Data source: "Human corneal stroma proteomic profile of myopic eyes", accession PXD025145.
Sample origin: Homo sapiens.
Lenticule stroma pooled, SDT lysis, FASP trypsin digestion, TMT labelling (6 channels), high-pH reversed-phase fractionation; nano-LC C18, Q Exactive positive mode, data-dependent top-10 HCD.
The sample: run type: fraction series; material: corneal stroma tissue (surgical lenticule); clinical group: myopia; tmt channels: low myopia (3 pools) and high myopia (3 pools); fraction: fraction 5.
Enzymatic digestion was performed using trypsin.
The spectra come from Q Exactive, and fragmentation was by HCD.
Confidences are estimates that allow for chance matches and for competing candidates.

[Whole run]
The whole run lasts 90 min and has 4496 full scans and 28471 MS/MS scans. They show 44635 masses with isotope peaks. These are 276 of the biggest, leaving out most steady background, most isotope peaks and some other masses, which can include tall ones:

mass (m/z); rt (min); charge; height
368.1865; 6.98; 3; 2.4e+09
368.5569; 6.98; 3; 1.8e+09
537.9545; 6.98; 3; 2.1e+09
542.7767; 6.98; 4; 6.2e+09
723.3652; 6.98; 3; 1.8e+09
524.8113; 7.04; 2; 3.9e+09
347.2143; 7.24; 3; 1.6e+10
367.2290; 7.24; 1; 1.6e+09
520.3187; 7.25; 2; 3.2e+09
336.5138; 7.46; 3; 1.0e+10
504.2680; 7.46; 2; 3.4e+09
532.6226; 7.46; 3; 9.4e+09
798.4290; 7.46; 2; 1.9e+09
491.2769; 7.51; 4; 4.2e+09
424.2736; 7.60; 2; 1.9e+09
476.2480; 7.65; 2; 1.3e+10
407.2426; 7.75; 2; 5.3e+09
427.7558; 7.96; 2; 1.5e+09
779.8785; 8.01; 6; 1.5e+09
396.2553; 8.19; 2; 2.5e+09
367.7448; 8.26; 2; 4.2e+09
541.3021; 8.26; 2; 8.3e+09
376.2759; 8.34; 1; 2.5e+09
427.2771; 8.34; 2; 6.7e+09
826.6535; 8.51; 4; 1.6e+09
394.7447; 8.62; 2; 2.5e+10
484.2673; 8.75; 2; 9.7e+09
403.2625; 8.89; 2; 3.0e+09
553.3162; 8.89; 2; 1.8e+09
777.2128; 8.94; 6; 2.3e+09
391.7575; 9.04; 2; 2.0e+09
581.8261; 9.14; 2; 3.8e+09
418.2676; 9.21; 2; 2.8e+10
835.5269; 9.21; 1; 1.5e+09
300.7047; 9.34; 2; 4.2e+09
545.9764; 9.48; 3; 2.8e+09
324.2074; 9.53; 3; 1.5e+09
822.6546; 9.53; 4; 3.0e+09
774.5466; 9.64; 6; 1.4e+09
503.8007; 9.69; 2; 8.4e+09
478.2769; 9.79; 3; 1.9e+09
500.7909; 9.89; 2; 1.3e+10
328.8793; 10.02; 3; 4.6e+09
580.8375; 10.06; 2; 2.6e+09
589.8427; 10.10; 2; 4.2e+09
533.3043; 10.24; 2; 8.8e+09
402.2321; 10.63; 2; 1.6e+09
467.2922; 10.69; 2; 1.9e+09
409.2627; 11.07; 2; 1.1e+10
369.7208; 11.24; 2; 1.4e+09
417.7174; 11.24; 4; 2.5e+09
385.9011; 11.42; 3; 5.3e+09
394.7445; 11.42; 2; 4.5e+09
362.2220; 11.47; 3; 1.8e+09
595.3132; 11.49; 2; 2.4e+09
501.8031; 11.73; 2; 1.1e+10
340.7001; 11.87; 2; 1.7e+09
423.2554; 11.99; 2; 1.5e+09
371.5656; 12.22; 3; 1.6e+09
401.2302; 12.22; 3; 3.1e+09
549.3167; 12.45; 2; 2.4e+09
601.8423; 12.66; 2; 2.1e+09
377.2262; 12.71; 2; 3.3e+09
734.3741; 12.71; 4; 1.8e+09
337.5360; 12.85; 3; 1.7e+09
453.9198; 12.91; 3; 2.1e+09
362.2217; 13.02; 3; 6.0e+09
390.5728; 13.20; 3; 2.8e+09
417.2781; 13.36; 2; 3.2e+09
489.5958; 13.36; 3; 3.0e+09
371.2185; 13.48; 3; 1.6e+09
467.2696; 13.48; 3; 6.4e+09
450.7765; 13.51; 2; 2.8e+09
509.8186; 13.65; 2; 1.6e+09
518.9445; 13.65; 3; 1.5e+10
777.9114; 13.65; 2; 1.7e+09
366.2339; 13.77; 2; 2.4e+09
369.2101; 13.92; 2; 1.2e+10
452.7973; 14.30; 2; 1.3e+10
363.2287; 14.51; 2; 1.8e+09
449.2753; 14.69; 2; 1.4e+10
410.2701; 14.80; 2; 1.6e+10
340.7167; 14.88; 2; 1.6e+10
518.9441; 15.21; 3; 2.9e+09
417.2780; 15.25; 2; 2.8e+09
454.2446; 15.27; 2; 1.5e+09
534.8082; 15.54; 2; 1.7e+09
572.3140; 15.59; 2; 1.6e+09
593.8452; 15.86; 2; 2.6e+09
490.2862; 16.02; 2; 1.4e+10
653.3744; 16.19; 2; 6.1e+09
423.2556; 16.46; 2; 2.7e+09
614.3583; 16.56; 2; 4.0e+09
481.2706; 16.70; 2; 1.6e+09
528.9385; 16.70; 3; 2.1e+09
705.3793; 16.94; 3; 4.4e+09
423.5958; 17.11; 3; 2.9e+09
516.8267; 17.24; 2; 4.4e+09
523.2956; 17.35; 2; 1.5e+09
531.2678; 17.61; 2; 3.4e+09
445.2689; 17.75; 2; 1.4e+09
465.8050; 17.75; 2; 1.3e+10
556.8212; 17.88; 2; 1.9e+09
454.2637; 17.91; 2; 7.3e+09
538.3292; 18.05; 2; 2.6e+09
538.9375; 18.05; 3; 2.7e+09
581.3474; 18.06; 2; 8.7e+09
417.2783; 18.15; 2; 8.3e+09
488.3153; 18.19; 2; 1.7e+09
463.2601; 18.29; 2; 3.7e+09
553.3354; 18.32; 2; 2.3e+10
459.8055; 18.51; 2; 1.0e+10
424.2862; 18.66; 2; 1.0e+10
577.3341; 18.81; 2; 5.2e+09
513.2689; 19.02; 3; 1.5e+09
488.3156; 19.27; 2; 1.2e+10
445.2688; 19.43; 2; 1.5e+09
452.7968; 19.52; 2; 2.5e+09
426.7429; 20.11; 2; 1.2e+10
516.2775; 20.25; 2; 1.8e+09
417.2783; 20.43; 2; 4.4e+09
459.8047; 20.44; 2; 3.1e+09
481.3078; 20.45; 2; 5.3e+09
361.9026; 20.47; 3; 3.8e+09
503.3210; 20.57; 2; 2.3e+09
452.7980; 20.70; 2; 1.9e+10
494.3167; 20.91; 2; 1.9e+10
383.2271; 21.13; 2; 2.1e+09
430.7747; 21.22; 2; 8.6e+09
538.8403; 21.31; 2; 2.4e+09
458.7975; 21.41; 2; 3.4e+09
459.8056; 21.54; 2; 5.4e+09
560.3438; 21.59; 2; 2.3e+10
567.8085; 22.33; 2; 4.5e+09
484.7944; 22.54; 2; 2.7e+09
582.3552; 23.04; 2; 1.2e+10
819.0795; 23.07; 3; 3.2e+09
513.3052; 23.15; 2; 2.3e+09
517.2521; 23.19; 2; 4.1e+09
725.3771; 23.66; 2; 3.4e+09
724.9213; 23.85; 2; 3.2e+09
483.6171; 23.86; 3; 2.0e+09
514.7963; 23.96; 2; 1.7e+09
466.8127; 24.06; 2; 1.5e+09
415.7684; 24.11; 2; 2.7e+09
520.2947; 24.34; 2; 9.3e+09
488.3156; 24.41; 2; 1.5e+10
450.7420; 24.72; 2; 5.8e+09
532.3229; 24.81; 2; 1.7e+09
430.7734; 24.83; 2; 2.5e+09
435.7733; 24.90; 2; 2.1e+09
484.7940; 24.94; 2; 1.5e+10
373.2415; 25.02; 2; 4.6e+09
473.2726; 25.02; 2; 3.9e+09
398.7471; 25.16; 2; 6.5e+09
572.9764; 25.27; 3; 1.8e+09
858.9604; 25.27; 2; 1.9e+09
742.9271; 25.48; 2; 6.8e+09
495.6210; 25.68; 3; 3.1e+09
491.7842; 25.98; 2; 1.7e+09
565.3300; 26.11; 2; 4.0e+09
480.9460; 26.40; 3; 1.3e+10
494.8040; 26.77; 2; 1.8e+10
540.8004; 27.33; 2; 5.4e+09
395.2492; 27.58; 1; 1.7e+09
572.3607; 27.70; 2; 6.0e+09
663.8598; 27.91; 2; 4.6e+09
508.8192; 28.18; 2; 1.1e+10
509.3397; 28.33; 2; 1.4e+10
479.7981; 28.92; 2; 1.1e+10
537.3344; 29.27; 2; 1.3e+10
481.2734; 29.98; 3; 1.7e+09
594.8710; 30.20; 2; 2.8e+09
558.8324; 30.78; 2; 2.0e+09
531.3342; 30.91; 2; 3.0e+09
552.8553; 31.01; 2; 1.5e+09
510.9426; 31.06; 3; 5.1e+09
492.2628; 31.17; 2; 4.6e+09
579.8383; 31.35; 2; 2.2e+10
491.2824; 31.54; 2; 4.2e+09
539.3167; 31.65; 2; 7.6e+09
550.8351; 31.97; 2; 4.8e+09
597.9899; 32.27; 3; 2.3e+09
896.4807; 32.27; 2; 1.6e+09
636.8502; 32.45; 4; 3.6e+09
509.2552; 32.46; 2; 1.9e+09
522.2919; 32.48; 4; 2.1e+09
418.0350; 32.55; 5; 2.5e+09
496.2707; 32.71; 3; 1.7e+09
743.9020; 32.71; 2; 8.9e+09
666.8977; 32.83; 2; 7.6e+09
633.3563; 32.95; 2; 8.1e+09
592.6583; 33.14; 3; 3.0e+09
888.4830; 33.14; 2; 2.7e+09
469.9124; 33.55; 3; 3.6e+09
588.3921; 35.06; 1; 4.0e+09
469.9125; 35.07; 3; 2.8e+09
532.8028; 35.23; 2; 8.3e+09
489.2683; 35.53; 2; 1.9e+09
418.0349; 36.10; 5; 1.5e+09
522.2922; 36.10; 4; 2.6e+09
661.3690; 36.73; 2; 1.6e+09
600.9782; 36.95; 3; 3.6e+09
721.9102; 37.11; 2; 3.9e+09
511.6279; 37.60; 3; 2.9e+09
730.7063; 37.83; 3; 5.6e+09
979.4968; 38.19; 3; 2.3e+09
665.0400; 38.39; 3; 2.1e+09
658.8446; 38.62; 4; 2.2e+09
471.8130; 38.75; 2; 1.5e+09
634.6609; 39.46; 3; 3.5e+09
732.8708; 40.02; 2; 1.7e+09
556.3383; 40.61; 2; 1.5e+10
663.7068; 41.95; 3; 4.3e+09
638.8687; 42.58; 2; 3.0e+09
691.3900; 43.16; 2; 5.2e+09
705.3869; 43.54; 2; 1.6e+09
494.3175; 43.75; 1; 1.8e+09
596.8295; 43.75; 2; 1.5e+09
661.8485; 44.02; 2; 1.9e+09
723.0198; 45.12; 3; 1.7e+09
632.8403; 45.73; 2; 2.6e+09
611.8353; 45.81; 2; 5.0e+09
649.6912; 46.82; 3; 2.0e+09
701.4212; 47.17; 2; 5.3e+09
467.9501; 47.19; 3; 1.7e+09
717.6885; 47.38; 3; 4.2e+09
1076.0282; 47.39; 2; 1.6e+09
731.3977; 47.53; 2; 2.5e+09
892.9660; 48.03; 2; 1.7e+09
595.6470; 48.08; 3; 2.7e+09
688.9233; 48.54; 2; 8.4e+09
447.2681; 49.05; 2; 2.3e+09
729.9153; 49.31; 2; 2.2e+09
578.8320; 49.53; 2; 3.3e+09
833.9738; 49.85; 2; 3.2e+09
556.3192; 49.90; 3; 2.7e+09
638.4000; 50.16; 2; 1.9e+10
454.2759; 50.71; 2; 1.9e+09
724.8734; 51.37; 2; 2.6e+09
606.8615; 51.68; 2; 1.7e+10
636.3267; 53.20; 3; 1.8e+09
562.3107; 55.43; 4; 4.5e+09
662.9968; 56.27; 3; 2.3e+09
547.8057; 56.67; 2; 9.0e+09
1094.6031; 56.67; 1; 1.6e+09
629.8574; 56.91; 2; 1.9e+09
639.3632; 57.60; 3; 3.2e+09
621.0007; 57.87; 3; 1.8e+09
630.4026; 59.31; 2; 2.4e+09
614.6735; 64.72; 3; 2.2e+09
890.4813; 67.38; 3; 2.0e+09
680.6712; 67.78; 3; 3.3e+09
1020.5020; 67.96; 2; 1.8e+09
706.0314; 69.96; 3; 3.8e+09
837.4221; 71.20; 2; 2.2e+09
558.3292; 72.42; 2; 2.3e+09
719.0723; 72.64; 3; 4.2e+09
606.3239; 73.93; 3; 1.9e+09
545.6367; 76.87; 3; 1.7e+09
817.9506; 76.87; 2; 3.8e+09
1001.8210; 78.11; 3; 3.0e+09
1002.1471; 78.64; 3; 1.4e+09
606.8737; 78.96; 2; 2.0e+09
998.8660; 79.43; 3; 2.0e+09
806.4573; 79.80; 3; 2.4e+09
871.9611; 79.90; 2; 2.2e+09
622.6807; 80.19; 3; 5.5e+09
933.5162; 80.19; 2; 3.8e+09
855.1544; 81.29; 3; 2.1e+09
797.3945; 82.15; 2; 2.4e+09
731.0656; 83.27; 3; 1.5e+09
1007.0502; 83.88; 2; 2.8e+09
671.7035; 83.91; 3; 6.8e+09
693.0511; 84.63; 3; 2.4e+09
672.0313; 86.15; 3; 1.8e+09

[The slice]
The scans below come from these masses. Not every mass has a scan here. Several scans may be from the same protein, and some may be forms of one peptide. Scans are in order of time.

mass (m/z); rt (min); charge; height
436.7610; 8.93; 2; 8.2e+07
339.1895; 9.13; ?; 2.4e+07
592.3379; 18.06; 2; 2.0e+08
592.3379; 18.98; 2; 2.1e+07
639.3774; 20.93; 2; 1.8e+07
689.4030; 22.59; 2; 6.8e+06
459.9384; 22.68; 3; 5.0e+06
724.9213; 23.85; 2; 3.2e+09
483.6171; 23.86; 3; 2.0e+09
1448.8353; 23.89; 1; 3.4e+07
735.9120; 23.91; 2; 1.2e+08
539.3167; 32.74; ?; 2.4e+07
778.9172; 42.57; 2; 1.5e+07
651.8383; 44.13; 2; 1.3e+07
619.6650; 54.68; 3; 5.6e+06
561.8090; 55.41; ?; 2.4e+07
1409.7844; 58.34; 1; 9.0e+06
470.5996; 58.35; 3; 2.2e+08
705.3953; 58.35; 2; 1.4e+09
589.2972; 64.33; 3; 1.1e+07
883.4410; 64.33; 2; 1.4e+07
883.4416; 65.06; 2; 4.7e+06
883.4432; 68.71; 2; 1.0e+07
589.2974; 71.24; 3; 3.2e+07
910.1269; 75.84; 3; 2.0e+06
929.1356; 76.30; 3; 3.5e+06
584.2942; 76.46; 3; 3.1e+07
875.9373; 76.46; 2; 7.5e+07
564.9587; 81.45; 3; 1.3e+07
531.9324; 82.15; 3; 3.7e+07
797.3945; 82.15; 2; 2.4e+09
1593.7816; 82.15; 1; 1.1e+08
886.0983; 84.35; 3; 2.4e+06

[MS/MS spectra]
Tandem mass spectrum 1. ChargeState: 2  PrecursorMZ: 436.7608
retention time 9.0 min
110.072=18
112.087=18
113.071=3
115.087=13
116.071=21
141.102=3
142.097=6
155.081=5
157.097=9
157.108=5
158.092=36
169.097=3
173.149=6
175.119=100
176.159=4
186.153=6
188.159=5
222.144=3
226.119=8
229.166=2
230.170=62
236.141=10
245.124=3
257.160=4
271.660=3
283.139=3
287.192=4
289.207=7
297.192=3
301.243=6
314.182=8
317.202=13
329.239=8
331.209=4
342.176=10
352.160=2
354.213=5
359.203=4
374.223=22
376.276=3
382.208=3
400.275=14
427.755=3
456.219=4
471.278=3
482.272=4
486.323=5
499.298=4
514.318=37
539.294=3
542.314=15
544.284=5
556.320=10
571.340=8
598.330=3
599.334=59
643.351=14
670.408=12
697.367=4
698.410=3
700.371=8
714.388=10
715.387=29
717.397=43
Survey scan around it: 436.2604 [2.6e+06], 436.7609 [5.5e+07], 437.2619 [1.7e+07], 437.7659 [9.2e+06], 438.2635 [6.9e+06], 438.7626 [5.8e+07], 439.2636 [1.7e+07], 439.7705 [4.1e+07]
Matched peaks:
112.09  imm(R-NH3)
157.11  y1-H2O
158.09  y1-NH3
175.12  y1
226.12  int(GPA)
230.17  whole tag
289.21  a1
314.18  y3-NH3
317.20  b1
331.21  y3
374.22  b2
427.76  p-H2O++
471.28  b3
482.27  y5-NH3
499.30  y5
514.32  a4
539.29  y6-NH3
542.31  b4
556.32  y6
670.41  a6
698.41  b6
Top hit: [TMT6plex]-SGPAVGR
Certainty: more likely than not
Not ruled out: [TMT6plex]-SGPAGVR (less likely)
These differ by one swap of neighbours.
Source protein: Coiled-coil domain-containing protein 40 (CCDC40, Q4G0X9) (or a close relative), if the peptide is right

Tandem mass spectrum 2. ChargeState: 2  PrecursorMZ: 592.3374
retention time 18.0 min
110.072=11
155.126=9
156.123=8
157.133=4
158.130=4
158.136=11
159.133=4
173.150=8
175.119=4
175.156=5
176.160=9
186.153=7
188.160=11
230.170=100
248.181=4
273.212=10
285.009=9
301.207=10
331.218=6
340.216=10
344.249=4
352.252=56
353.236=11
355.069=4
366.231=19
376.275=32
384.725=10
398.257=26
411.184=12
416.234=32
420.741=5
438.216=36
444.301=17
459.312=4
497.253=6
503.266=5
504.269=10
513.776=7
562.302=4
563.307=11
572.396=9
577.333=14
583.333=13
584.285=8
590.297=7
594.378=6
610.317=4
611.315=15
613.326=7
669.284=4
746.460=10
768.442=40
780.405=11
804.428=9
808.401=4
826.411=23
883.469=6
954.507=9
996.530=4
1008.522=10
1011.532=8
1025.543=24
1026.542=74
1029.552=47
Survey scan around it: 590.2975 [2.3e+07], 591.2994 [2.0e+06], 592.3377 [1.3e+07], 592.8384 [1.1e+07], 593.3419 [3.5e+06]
Matched peaks: no ion series assigned
Top hit: none found

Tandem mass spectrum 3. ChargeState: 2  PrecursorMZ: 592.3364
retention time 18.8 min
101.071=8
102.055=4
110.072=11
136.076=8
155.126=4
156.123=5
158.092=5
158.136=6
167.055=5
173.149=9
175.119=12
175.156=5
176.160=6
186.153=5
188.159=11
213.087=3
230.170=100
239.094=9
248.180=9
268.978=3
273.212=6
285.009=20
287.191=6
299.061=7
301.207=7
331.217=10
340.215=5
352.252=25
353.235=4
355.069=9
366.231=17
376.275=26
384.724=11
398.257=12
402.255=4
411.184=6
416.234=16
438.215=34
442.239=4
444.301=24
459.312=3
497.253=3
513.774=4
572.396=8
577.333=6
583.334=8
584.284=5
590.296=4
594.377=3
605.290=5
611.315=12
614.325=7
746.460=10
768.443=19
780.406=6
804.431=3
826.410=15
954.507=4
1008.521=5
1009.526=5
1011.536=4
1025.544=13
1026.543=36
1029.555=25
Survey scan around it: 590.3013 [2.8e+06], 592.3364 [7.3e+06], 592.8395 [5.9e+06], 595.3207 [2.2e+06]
Matched peaks: no ion series assigned
Top hit: not identified

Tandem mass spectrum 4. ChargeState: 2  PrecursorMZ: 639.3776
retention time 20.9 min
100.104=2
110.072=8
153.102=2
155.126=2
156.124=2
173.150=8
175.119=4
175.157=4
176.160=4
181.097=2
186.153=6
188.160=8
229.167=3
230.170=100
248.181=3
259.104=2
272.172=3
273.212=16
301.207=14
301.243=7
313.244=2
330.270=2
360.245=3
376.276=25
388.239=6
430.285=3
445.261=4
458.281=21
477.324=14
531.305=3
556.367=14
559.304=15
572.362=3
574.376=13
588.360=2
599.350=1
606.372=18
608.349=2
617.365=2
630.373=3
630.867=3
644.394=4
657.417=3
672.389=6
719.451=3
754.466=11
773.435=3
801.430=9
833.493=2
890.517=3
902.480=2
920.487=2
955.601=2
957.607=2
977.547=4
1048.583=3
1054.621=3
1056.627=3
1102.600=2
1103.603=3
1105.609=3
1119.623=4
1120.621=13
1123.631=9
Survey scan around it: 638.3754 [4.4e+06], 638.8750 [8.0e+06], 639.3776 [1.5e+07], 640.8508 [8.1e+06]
Matched peaks:
230.17  whole tag
259.10  int(SGN)
273.21  a1
301.21  b1
360.25  a2
376.28  y1
388.24  b2
445.26  b3
477.32  y2
531.31  a4
559.30  b4
588.36  y3-H2O
606.37  y3
630.37  p-H2O++
630.87  p-NH3++
644.39  a5
672.39  b5
719.45  y4
773.44  a6
801.43  b6
833.49  y5
890.52  y6
902.48  b7
977.55  y7
Top hit: [TMT6plex]-ASGNLETK[TMT6plex]
Certainty: almost certain
Not ruled out: none found
Source protein: Non-selective voltage-gated ion channel VDAC3 (VDAC3, Q9Y277)

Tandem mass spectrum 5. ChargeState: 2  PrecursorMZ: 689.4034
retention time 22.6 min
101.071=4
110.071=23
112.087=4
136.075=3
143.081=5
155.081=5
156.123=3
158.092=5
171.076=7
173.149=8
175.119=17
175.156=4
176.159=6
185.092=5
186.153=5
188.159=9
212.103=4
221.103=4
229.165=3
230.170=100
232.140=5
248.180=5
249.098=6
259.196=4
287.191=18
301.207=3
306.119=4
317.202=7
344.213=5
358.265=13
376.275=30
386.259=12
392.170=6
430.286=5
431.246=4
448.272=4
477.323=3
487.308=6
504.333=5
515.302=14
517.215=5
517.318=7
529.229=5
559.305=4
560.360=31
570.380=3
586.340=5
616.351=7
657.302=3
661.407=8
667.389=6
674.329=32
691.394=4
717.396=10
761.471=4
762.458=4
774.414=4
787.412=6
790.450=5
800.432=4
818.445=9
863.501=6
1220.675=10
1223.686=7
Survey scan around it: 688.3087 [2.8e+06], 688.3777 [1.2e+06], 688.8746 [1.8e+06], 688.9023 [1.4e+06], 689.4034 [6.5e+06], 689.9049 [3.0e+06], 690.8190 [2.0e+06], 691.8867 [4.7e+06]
Matched peaks:
230.17  whole tag
259.20  a1
287.19  b1
358.27  a2
376.28  y1
386.26  b2
487.31  a3
515.30  b3
560.36  y3
616.35  b4
661.41  y4
717.40  b5
762.46  y5
790.45  a6
800.43  b6-H2O
818.45  b6
863.50  y6
Top hit: [TMT6plex]-GVETTTPSK[TMT6plex]
Certainty: almost certain
Not ruled out: none found
Source protein: Immunoglobulin lambda constant 2 (IGLC2, P0DOY2) (or a close relative)

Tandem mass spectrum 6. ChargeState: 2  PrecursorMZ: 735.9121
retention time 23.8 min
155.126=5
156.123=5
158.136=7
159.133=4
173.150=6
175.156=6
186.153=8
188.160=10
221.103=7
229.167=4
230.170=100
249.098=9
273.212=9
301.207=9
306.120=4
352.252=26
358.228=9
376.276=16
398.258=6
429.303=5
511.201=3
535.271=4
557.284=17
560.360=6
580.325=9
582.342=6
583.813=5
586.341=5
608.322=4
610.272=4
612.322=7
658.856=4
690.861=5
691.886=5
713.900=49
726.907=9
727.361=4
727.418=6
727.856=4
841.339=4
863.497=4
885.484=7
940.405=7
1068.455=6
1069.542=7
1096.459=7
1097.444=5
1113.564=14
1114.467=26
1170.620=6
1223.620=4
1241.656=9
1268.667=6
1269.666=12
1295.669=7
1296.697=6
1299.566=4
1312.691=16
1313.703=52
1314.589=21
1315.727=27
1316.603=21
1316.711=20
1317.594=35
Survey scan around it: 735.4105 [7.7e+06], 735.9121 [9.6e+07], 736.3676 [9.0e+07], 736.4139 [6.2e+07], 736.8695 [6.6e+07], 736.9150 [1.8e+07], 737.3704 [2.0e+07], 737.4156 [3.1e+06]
Matched peaks:
230.17  whole tag
273.21  a1
301.21  b1
358.23  b2
376.28  y1
429.30  a3
560.36  y3
580.33  a4
608.32  b4
726.91  p-H2O++
863.50  y6
1170.62  y9
Top hit: [TMT6plex]-AGVETTTPSK[TMT6plex] plus a sodium ion in place of a proton (+21.982 Da), site not determined
Certainty: about even
Not ruled out: none found
Source protein: Immunoglobulin lambda constant 2 (IGLC2, P0DOY2) (or a close relative), if the peptide is right

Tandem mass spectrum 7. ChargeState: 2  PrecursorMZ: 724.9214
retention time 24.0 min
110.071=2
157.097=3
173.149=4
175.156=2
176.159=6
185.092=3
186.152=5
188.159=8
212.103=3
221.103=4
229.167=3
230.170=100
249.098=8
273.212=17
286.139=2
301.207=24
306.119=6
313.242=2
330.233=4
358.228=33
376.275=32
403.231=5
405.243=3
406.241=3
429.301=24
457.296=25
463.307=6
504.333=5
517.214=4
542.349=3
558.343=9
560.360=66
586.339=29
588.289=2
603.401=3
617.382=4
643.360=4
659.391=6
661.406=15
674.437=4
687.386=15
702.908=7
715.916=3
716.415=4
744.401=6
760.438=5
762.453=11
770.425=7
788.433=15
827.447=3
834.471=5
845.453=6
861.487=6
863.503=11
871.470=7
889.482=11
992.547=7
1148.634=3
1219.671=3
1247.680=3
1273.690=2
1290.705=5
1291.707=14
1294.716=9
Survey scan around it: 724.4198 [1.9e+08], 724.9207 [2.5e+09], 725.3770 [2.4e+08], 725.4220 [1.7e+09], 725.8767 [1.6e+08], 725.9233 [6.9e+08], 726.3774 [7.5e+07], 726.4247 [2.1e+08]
Compared with scan 5, the neutral mass is about 71.04 Da heavier. Recurring here: scan 5's y1, y3, y4, y5 and y6. Moved by the same mass: scan 5's b1 to 358.23 (b2 here), b2 to 457.30 (b3 here), b3 to 586.34 (b4 here), b4 to 687.39 (b5 here), b5 to 788.43 (b6 here).
Matched peaks:
157.10  int(GV)
185.09  int(PS)
230.17  whole tag
273.21  a1
286.14  int(GVE)
301.21  b1
330.23  a2
358.23  b2
376.28  y1
429.30  a3
457.30  b3
463.31  y2
542.35  y3-H2O
558.34  a4
560.36  y3
586.34  b4
659.39  a5
661.41  y4
687.39  b5
715.92  p-H2O++
716.42  p-H2O++ iso1
760.44  a6
762.45  y5
770.43  b6-H2O
788.43  b6
861.49  a7
863.50  y6
871.47  b7-H2O
889.48  b7
992.55  y7
1148.63  y9
Top hit: [TMT6plex]-AGVETTTPSK[TMT6plex]
Certainty: almost certain
Not ruled out: none found
Source protein: Immunoglobulin lambda constant 2 (IGLC2, P0DOY2) (or a close relative)

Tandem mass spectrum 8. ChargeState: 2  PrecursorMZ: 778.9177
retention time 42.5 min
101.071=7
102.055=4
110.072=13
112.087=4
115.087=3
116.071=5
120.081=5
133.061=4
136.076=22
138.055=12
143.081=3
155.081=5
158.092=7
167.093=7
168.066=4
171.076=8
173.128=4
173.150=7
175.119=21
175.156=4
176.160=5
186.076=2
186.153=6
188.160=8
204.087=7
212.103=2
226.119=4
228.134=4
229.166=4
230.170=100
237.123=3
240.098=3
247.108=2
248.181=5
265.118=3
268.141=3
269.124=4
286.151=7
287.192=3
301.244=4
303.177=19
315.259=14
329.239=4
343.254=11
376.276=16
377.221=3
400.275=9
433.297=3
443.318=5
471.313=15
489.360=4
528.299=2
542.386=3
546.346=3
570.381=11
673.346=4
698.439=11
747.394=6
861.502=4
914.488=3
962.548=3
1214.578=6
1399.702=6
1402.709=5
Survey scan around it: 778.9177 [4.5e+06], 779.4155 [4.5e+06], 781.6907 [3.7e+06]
Matched peaks:
101.07  imm(Q)
102.06  imm(E)
112.09  imm(R-NH3)
136.08  imm(Y)
158.09  y1-NH3
175.12  y1
228.13  int(GAV)
230.17  whole tag
286.15  y2-NH3
303.18  y2
315.26  a1
343.25  b1
400.28  b2
443.32  a3
471.31  b3
542.39  a4
570.38  b4
698.44  b5
861.50  b6
962.55  b7
1214.58  y10
Top hit: [TMT6plex]-IGAVQYTYEQR
Certainty: almost certain
Not ruled out: none found
Source protein: Vitrin (VIT, Q6UXI7)

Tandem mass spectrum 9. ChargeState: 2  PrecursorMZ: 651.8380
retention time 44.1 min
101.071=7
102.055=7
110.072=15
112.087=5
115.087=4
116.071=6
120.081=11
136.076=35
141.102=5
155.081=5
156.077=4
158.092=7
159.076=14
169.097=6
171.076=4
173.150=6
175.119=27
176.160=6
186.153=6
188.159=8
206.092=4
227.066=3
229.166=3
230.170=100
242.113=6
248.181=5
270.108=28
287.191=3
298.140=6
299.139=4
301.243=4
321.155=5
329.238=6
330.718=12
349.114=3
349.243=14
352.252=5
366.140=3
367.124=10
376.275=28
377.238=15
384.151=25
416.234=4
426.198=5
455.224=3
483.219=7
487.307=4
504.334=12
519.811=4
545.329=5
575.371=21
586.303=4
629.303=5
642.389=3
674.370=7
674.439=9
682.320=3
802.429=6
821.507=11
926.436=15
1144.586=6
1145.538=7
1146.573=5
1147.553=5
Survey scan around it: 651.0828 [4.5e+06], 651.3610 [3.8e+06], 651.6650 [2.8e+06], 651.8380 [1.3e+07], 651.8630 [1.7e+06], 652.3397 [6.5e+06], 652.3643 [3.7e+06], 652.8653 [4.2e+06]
Matched peaks:
101.07  imm(Q)
102.06  imm(E)
112.09  imm(R-NH3)
120.08  imm(F)
136.08  imm(Y)
158.09  y1-NH3
175.12  y1
230.17  whole tag
298.14  int(PAE)
321.16  y2-NH3
349.24  a1
377.24  b1
426.20  int(PAEQ)
545.33  b3
629.30  y4
674.37  b4
802.43  b5
926.44  y7
Top hit: [TMT6plex]-FPAEQYYR
Certainty: almost certain
Not ruled out: none found
Source protein: Translin (TSN, Q15631)

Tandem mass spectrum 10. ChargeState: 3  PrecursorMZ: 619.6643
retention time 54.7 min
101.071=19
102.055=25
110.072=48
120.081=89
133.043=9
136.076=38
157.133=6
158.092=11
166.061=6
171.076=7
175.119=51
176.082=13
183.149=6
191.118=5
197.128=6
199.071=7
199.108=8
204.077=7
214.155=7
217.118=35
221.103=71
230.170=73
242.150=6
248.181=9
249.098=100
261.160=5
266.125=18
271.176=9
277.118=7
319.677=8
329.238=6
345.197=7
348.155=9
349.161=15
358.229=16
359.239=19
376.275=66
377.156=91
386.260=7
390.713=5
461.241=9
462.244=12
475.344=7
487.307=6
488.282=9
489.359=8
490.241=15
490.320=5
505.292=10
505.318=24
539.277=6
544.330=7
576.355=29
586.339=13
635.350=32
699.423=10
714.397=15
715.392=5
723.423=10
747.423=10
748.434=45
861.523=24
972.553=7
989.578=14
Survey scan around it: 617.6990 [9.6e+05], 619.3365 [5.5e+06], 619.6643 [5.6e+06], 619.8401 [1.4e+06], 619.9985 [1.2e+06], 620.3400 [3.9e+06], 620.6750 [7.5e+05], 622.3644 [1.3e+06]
Matched peaks:
101.07  imm(Q)
102.06  imm(E)
120.08  imm(F)
230.17  whole tag
348.16  int(EFA)
358.23  b1
376.28  y1
487.31  y2-H2O
505.29  b2
505.32  y2
576.36  y3
723.42  y4
747.42  b4
Top hit: [TMT6plex]-QFIENGSEFAQ[Deamidated]K[TMT6plex]
Certainty: almost certain
Not ruled out: none found
Source protein: Extracellular glycoprotein lacritin (LACRT, Q9GZZ8)

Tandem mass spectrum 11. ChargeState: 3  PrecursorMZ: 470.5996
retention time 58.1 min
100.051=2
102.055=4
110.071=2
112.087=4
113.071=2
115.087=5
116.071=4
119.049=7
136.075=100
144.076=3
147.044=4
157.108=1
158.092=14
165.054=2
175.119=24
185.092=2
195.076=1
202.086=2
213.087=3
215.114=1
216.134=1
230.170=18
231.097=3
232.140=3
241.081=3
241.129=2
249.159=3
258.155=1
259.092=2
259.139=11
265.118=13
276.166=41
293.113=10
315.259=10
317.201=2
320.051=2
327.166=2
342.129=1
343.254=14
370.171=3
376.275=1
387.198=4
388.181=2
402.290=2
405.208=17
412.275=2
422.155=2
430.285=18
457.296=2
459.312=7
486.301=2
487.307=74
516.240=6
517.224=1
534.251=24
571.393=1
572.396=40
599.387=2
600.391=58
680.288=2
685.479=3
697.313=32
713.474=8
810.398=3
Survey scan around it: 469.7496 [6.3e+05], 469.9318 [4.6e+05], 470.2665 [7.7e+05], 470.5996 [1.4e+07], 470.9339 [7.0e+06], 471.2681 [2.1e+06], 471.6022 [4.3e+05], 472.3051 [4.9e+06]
Matched peaks:
102.06  imm(E)
112.09  imm(R-NH3)
136.08  imm(Y)
157.11  y1-H2O
158.09  y1-NH3
175.12  y1
213.09  int(ET-H2O)
230.17  whole tag
231.10  int(ET)
241.08  int(EE-H2O)
258.16  y2-H2O
259.09  int(EE)
259.14  y2-NH3
265.12  int(YE-CO)
276.17  y2
293.11  int(YE)
315.26  a1
343.25  b1
387.20  y3-H2O
388.18  y3-NH3
402.29  a2
405.21  y3
412.28  b2-H2O
422.16  int(YEE)
430.29  b2
459.31  a3
487.31  b3
516.24  y4-H2O
517.22  y4-NH3
534.25  y4
572.40  a4
600.39  b4
680.29  y5-NH3
685.48  a5
697.31  y5
713.47  b5
810.40  y6
Top hit: [TMT6plex]-ISGLIYEETR
Certainty: almost certain
Not ruled out: none found
Source protein: Histone H4 (H4C1, P62805)

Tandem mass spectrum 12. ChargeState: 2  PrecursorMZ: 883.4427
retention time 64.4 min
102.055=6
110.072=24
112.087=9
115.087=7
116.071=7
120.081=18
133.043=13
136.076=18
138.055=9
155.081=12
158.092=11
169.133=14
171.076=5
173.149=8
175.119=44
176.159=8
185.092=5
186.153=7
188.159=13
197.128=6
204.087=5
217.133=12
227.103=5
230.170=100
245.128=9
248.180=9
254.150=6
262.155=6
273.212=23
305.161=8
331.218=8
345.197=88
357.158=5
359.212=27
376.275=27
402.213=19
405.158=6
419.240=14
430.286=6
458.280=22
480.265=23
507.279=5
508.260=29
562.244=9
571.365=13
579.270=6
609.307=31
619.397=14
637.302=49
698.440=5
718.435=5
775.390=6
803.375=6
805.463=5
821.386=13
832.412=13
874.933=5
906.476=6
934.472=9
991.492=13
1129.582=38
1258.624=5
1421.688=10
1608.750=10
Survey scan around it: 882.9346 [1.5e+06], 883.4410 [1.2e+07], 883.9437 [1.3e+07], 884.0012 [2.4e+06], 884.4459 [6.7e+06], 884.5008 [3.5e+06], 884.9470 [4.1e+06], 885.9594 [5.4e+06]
Matched peaks: no ion series assigned
Top hit: no peptide assigned

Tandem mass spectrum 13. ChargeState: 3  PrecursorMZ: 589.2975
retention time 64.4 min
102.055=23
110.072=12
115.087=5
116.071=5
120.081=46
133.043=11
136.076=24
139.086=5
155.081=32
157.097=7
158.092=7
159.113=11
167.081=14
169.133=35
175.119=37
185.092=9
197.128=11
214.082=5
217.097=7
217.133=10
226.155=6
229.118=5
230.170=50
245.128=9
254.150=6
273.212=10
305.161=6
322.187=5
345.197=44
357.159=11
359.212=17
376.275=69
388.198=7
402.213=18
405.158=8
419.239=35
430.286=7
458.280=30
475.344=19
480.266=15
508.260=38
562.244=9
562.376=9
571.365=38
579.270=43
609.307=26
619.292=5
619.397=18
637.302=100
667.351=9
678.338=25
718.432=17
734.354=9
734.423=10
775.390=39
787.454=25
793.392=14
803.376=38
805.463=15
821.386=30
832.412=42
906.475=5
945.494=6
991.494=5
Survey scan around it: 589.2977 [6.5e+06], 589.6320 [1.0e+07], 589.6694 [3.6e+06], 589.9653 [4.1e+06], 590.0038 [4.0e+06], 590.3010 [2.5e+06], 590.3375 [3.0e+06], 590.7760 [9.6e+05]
Matched peaks: no ion series assigned
Top hit: unknown

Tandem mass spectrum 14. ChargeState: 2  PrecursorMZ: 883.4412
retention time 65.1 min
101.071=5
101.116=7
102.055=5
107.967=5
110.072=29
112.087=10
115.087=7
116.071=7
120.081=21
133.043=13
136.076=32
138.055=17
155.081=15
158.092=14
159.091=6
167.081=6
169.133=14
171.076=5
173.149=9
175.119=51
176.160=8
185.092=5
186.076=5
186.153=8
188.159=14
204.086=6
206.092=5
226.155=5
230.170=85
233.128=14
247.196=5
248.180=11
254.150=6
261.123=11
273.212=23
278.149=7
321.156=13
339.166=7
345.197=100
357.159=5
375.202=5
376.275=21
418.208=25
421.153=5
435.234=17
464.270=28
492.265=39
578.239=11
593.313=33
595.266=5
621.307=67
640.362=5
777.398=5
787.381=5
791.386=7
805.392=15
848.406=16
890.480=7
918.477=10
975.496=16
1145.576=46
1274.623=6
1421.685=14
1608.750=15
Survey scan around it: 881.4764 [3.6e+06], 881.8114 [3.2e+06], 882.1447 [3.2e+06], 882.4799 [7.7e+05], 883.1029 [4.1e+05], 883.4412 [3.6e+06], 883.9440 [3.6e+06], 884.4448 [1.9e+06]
Matched peaks:
102.06  imm(E)
112.09  imm(R-NH3)
120.08  imm(F)
133.04  imm(C(cam))
155.08  int(GP)
158.09  y1-NH3
167.08  int(PS-H2O)
175.12  y1
185.09  int(PS)
230.17  whole tag
233.13  int(P[Oxidation]F-CO)
254.15  int(GPV)
261.12  int(P[Oxidation]F)
345.20  b1
357.16  int(PVC[Carbamidomethyl])
418.21  y3-NH3
421.15  int(C[Carbamidomethyl]P[Oxidation]F)
435.23  y3
464.27  a2
492.27  b2
578.24  y4-NH3
593.31  a3
595.27  y4
621.31  b3
777.40  a5
787.38  b5-H2O
791.39  y6
805.39  b5
848.41  y7
890.48  a6
918.48  b6
975.50  b7
1145.58  y10
1274.62  y11
1421.69  y12
Top hit: [TMT6plex]-DFEPSLGPVC[Carbamidomethyl]P[Oxidation]FR
Certainty: more likely than not
Not ruled out: none found
Source protein: Decorin (DCN, P07585), if the peptide is right

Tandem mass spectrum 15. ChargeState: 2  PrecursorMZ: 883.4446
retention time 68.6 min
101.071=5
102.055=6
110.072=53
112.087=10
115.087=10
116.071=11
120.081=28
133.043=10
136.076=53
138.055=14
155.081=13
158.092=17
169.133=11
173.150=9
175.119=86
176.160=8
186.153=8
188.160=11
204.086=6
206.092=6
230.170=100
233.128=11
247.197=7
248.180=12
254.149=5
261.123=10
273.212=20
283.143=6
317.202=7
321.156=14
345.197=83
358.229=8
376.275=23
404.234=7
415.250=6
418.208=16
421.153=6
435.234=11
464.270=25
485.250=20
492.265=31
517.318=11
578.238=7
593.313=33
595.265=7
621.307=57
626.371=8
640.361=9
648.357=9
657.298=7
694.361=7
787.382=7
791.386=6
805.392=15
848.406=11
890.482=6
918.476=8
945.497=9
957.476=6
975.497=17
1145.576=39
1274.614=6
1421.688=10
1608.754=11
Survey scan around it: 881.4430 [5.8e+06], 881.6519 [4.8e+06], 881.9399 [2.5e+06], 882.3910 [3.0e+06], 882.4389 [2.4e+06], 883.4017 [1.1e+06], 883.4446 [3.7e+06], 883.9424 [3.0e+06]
Matched peaks:
102.06  imm(E)
112.09  imm(R-NH3)
120.08  imm(F)
133.04  imm(C(cam))
155.08  int(GP)
158.09  y1-NH3
175.12  y1
230.17  whole tag
233.13  int(P[Oxidation]F-CO)
254.15  int(GPV)
261.12  int(P[Oxidation]F)
317.20  a1
345.20  b1
418.21  y3-NH3
421.15  int(C[Carbamidomethyl]P[Oxidation]F)
435.23  y3
464.27  a2
492.27  b2
578.24  y4-NH3
593.31  a3
595.27  y4
621.31  b3
787.38  b5-H2O
791.39  y6
805.39  b5
848.41  y7
890.48  a6
918.48  b6
975.50  b7
1145.58  y10
1274.61  y11
1421.69  y12
Top hit: [TMT6plex]-DFEPSLGPVC[Carbamidomethyl]P[Oxidation]FR
Certainty: more likely than not
Not ruled out: none found
Source protein: Decorin (DCN, P07585), if the peptide is right

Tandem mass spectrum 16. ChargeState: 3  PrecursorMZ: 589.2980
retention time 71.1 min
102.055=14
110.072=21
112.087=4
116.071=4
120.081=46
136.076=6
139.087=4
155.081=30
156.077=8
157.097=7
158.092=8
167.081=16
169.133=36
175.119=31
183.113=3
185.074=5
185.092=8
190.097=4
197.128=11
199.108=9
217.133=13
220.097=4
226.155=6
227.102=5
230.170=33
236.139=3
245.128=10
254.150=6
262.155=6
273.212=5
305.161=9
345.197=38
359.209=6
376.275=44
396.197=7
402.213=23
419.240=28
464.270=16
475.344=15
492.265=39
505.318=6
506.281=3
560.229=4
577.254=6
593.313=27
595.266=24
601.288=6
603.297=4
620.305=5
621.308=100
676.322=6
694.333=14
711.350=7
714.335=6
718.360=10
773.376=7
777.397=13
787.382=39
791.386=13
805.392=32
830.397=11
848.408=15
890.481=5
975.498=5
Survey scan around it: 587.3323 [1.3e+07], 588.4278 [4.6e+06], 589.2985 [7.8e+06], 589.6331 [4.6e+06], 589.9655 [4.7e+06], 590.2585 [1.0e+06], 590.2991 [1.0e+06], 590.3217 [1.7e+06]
Matched peaks:
102.06  imm(E)
112.09  imm(R-NH3)
120.08  imm(F)
155.08  int(GP)
157.10  int(PS-CO)
158.09  y1-NH3
167.08  int(PS-H2O)
169.13  int(PV-CO)
175.12  y1
185.09  int(PS)
197.13  int(PV)
199.11  int(EP-CO)
227.10  int(EP)
230.17  whole tag
254.15  int(GPV)
305.16  y2-NH3
345.20  b1
396.20  y6++
464.27  a2
492.27  b2
577.25  y4-H2O
593.31  a3
595.27  y4
603.30  b3-H2O
621.31  b3
694.33  y5
711.35  y12++
718.36  b4
777.40  a5
787.38  b5-H2O
791.39  y6
805.39  b5
848.41  y7
975.50  b7
Top hit: [TMT6plex]-DFEPSLGPVC[Carbamidomethyl]P[Oxidation]FR
Certainty: about even
Not ruled out: [TMT6plex]-DFEPSLGP[Oxidation]VC[Carbamidomethyl]PFR (less likely)
These differ only in where the modification sits.
Source protein: Decorin (DCN, P07585), if the peptide is right

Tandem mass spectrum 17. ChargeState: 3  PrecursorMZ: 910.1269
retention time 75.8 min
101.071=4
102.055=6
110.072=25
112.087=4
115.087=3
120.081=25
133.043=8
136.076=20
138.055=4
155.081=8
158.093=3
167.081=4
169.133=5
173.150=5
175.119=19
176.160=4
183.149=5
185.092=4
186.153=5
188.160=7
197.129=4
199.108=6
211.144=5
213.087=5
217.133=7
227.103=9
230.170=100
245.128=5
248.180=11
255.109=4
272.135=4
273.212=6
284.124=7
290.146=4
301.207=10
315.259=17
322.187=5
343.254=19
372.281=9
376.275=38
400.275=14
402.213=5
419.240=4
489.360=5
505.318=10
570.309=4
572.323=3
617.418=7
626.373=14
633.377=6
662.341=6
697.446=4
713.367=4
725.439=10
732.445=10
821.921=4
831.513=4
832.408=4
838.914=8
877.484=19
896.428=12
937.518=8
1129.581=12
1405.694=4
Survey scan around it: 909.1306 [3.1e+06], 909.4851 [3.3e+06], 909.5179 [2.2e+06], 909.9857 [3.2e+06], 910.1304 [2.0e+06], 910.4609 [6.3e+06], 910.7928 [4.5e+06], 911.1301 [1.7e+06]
Matched peaks:
102.06  imm(E)
112.09  imm(R-NH3)
120.08  imm(F)
133.04  imm(C(cam))
158.09  y1-NH3
175.12  y1
230.17  whole tag
284.12  int(GPE)
315.26  a1
322.19  y2
343.25  b1
372.28  a2
400.28  b2
402.21  y3-NH3
419.24  y3
626.37  b4
662.34  b10++
697.45  a5
725.44  b5
832.41  y7
838.91  y14++
896.43  y15++
937.52  b7
1129.58  y10
1405.69  y12
Top hit: [TMT6plex]-IGPEVPDDRDFEPSLGPVC[Carbamidomethyl]PFR
Certainty: almost certain
Not ruled out: none found
Source protein: Decorin (DCN, P07585)

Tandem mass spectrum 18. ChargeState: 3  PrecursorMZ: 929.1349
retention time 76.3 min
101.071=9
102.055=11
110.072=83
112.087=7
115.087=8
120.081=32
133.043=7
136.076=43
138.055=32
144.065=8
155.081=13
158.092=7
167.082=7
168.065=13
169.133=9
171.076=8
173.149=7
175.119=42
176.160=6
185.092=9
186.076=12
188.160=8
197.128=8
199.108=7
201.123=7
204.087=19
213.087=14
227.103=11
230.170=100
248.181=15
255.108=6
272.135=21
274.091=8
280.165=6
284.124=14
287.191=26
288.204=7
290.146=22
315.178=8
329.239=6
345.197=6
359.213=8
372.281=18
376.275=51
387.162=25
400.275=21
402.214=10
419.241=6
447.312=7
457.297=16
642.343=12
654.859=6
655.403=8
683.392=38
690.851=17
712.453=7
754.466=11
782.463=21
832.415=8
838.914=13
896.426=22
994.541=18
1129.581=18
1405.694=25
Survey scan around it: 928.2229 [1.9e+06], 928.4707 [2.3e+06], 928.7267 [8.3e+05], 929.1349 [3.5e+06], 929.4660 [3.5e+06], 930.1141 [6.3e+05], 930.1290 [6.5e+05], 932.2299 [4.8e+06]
Compared with scan 17, the neutral mass is about 57.02 Da heavier. Shared peaks include scan 17's y1, y3, y7, y10, y12, y14++ and y15++. Shifted by that mass: scan 17's b1 to 400.28 (b2 here), b2 to 457.30 (b3 here), b4 to 683.39 (b5 here), b5 to 782.46 (b6 here), b7 to 994.54 (b8 here).
Matched peaks:
102.06  imm(E)
112.09  imm(R-NH3)
120.08  imm(F)
133.04  imm(C(cam))
158.09  y1-NH3
175.12  y1
230.17  whole tag
284.12  int(GPE)
287.19  b1
372.28  a2
387.16  int(DDR)
400.28  b2
402.21  y3-NH3
419.24  y3
457.30  b3
683.39  b5
690.85  b11++
754.47  a6
782.46  b6
832.42  y7
838.91  y14++
896.43  y15++
994.54  b8
1129.58  y10
1405.69  y12
Top hit: [TMT6plex]-GIGPEVPDDRDFEPSLGPVC[Carbamidomethyl]PFR
Certainty: almost certain
Not ruled out: none found
Source protein: Decorin (DCN, P07585)

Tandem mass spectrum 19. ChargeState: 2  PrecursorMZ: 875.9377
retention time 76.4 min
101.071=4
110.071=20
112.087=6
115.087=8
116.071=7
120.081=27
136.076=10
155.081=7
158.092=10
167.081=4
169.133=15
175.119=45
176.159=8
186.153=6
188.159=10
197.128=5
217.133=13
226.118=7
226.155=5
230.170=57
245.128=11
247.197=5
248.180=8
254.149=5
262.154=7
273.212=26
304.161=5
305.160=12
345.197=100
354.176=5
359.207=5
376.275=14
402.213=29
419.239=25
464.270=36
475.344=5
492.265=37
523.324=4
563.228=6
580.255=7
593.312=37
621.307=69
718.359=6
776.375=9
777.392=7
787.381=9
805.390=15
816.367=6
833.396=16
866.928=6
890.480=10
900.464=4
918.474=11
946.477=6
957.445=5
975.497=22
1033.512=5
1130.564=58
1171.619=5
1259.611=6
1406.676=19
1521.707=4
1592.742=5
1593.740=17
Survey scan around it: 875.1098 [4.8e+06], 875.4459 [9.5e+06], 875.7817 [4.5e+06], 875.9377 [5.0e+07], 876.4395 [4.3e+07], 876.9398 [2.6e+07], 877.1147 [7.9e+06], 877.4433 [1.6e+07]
Matched peaks: no ion series assigned
Top hit: none found

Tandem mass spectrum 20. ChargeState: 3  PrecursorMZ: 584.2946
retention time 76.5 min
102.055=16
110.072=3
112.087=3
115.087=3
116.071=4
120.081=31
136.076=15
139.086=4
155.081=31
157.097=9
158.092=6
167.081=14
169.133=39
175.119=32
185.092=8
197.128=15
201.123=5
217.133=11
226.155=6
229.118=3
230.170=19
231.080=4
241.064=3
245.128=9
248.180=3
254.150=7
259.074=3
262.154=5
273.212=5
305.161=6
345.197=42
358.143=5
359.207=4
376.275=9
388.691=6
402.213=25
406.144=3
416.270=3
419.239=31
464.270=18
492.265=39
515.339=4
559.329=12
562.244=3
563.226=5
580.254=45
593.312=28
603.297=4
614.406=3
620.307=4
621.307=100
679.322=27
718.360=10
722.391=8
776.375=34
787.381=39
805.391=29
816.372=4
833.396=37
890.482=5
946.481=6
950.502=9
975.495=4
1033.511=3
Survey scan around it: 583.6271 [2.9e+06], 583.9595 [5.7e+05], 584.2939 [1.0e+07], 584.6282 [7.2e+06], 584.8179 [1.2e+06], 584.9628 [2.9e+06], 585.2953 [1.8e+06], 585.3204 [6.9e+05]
Matched peaks: no ion series assigned
Top hit: unknown

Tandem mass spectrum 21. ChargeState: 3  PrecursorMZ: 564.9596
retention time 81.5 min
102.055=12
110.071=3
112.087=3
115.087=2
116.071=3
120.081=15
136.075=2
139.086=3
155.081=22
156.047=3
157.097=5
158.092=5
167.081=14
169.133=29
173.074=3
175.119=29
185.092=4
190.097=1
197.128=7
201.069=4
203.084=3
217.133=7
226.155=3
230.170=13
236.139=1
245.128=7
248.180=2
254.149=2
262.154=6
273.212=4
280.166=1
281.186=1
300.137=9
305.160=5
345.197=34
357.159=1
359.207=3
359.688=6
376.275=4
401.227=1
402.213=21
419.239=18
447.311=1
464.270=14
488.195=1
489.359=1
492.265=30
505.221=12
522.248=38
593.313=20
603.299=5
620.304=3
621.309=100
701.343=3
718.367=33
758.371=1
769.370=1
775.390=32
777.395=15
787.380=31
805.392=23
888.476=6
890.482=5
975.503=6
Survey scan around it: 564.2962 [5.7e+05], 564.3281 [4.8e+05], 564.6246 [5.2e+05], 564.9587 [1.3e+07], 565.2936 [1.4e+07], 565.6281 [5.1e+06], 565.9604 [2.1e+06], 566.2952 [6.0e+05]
Matched peaks:
102.06  imm(E)
112.09  imm(R-NH3)
120.08  imm(F)
155.08  int(GP)
157.10  int(PS-CO)
158.09  y1-NH3
167.08  int(PS-H2O)
169.13  int(PV-CO)
173.07  int(CP-CO)
175.12  y1
185.09  int(PS)
197.13  int(PV)
201.07  int(CP)
203.08  int(VC)
217.13  int(PF-CO)
230.17  whole tag
245.13  int(PF)
254.15  int(GPV)
300.14  int(PVC)
305.16  y2-NH3
345.20  b1
357.16  int(GPVC)
359.69  y6++
401.23  y3-H2O
402.21  y3-NH3
419.24  y3
464.27  a2
492.27  b2
505.22  y4-NH3
522.25  y4
593.31  a3
603.30  b3-H2O
621.31  b3
701.34  y6-NH3
758.37  y7-NH3
775.39  y7
777.40  a5
787.38  b5-H2O
805.39  b5
888.48  y8
975.50  b7
Top hit: [TMT6plex]-DFEPSLGPVCPFR
Certainty: almost certain
Not ruled out: none found
Source protein: Decorin (DCN, P07585)

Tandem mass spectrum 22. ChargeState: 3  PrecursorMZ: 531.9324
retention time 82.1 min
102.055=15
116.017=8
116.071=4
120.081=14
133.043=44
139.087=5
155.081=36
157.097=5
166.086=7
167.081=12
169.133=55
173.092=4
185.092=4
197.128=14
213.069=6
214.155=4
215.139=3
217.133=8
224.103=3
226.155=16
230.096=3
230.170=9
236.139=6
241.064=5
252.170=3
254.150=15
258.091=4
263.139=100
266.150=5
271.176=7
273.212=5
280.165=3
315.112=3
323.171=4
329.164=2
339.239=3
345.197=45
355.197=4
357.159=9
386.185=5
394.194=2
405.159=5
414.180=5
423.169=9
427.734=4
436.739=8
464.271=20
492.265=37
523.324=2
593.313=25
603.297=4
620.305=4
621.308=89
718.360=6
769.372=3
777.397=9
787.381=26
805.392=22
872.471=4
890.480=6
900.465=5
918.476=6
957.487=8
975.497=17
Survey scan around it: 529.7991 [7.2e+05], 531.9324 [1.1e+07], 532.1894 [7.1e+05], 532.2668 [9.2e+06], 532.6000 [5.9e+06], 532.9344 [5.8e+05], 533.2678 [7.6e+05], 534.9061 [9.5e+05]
Compared with scan 21, this peptide measures about 99.08 Da lighter. Shared peaks include that scan's b1, b2, b3, b5 and b7. Shifted by that mass: scan 21's y4 to 423.17 (y3 here).
Matched peaks:
102.06  imm(E)
120.08  imm(F)
133.04  imm(C(cam))
155.08  int(GP)
157.10  int(PS-CO)
166.09  y1
167.08  int(PS-H2O)
169.13  int(PV-CO)
185.09  int(PS)
197.13  int(PV)
230.10  int(C[Carbamidomethyl]P-CO)
230.17  whole tag
254.15  int(GPV)
258.09  int(C[Carbamidomethyl]P)
263.14  y2
345.20  b1
355.20  int(PSLG)
357.16  int(PVC[Carbamidomethyl])
405.16  y3-H2O
414.18  int(GPVC[Carbamidomethyl])
423.17  y3
464.27  a2
492.27  b2
593.31  a3
603.30  b3-H2O
621.31  b3
718.36  b4
777.40  a5
787.38  b5-H2O
805.39  b5
890.48  a6
900.47  b6-H2O
918.48  b6
957.49  b7-H2O
975.50  b7
Top hit: [TMT6plex]-DFEPSLGPVC[Carbamidomethyl]PF
Certainty: almost certain
Not ruled out: none found
Source protein: Decorin (DCN, P07585)

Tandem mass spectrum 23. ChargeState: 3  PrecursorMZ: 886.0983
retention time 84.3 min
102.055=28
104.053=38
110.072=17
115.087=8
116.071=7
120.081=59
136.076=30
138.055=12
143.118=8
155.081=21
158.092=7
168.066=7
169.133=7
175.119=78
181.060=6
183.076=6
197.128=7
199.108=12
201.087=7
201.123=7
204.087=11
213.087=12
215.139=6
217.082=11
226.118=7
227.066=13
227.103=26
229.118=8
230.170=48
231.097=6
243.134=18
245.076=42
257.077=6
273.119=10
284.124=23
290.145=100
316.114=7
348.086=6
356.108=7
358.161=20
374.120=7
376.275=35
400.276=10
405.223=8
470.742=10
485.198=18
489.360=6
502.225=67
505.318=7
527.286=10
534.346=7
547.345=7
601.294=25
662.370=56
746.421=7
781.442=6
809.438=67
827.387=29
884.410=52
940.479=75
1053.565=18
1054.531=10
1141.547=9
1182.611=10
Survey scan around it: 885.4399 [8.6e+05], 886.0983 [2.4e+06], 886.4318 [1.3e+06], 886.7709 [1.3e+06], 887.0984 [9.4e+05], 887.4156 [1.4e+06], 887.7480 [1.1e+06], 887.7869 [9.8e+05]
Matched peaks:
102.06  imm(E)
104.05  imm(M)
120.08  imm(F)
158.09  y1-NH3
169.13  int(VP-CO)
175.12  y1
183.08  int(EA-H2O)
197.13  int(VP)
201.09  int(EA)
201.12  int(EV-CO)
213.09  int(PD)
215.14  int(LE-CO)
217.08  int(ED-CO)
227.07  int(ED-H2O)
229.12  int(EV)
230.17  whole tag
243.13  int(LE)
245.08  int(ED)
273.12  y2-NH3
290.15  y2
316.11  int(DEA)
356.11  int(EDE-H2O)
358.16  int(LED)
374.12  int(EDE)
400.28  b2
485.20  y4-NH3
502.23  y4
547.35  b3
601.29  y5
662.37  b4
781.44  a5
809.44  b5
940.48  b6
1053.57  b7
1182.61  b8
Top hit: [TMT6plex]-GLFDFMLEDEASGIGP[Oxidation]EVPDDR picked at isotope +2
Certainty: about even
Not ruled out: [TMT6plex]-GLFDFM[Oxidation]LEDEASGIGPEVPDDR picked at isotope +2 (about even)
These differ only in where the modification sits.
Source protein: Decorin (DCN, P07585)

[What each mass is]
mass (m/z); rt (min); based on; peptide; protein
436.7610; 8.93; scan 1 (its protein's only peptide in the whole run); [TMT6plex]-SGPAVGR (uncertain); CCDC40 (or a close relative), if the peptide is right (rests on one peptide)
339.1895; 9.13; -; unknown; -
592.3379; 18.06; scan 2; unknown; -
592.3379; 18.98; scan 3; unknown; -
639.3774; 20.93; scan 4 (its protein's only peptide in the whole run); [TMT6plex]-ASGNLETK[TMT6plex]; VDAC3 (rests on one peptide)
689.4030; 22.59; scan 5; [TMT6plex]-GVETTTPSK[TMT6plex]; IGLC2 (or a close relative)
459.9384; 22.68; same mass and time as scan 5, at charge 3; [TMT6plex]-GVETTTPSK[TMT6plex]; IGLC2 (or a close relative)
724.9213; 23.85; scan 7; [TMT6plex]-AGVETTTPSK[TMT6plex]; IGLC2 (or a close relative)
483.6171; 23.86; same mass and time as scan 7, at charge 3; [TMT6plex]-AGVETTTPSK[TMT6plex]; IGLC2 (or a close relative)
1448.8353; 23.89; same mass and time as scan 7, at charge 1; [TMT6plex]-AGVETTTPSK[TMT6plex]; IGLC2 (or a close relative)
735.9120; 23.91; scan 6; [TMT6plex]-AGVETTTPSK[TMT6plex] and a sodium ion in place of a proton (+21.982 Da), position not fixed by the fragments (only a guess); IGLC2 (or a close relative), if the peptide is right
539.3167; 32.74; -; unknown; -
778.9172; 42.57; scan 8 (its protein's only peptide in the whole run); [TMT6plex]-IGAVQYTYEQR; VIT (rests on one peptide)
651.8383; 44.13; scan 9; [TMT6plex]-FPAEQYYR; TSN
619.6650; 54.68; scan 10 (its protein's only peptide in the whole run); [TMT6plex]-QFIENGSEFAQ[Deamidated]K[TMT6plex]; LACRT (rests on one peptide)
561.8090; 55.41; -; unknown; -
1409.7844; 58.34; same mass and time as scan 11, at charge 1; [TMT6plex]-ISGLIYEETR; H4C1
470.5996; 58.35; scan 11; [TMT6plex]-ISGLIYEETR; H4C1
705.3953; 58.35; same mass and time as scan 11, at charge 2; [TMT6plex]-ISGLIYEETR; H4C1
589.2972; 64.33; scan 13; unknown; -
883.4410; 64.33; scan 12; unknown; -
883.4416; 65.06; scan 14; [TMT6plex]-DFEPSLGPVC[Carbamidomethyl]P[Oxidation]FR (uncertain); DCN, if the peptide is right
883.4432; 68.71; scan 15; [TMT6plex]-DFEPSLGPVC[Carbamidomethyl]P[Oxidation]FR (uncertain); DCN, if the peptide is right
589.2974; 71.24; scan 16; [TMT6plex]-DFEPSLGPVC[Carbamidomethyl]P[Oxidation]FR (uncertain); DCN, if the peptide is right
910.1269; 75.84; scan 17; [TMT6plex]-IGPEVPDDRDFEPSLGPVC[Carbamidomethyl]PFR; DCN
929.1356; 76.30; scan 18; [TMT6plex]-GIGPEVPDDRDFEPSLGPVC[Carbamidomethyl]PFR; DCN
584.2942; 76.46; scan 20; unknown; -
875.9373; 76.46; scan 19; unknown; -
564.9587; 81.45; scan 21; [TMT6plex]-DFEPSLGPVCPFR; DCN
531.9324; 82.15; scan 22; [TMT6plex]-DFEPSLGPVC[Carbamidomethyl]PF; DCN
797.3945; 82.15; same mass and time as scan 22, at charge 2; [TMT6plex]-DFEPSLGPVC[Carbamidomethyl]PF; DCN
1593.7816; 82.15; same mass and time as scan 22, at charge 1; [TMT6plex]-DFEPSLGPVC[Carbamidomethyl]PF; DCN
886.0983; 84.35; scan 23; [TMT6plex]-GLFDFMLEDEASGIGP[Oxidation]EVPDDR picked at isotope +2 (site uncertain); DCN

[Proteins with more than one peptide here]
- Scans 5 and 7: 2 peptides of Immunoglobulin lambda constant 2 (IGLC2, P0DOY2). These scans cover residues 51-60 of its 106 residues. Each could also come from a close relative. Scan 6 may belong here too.
- Scans 17, 18, 21, 22 and 23: 5 peptides of Decorin (DCN, P07585). These scans cover residues 23-57 of its 359 residues. Scans 14, 15 and 16 may belong here too.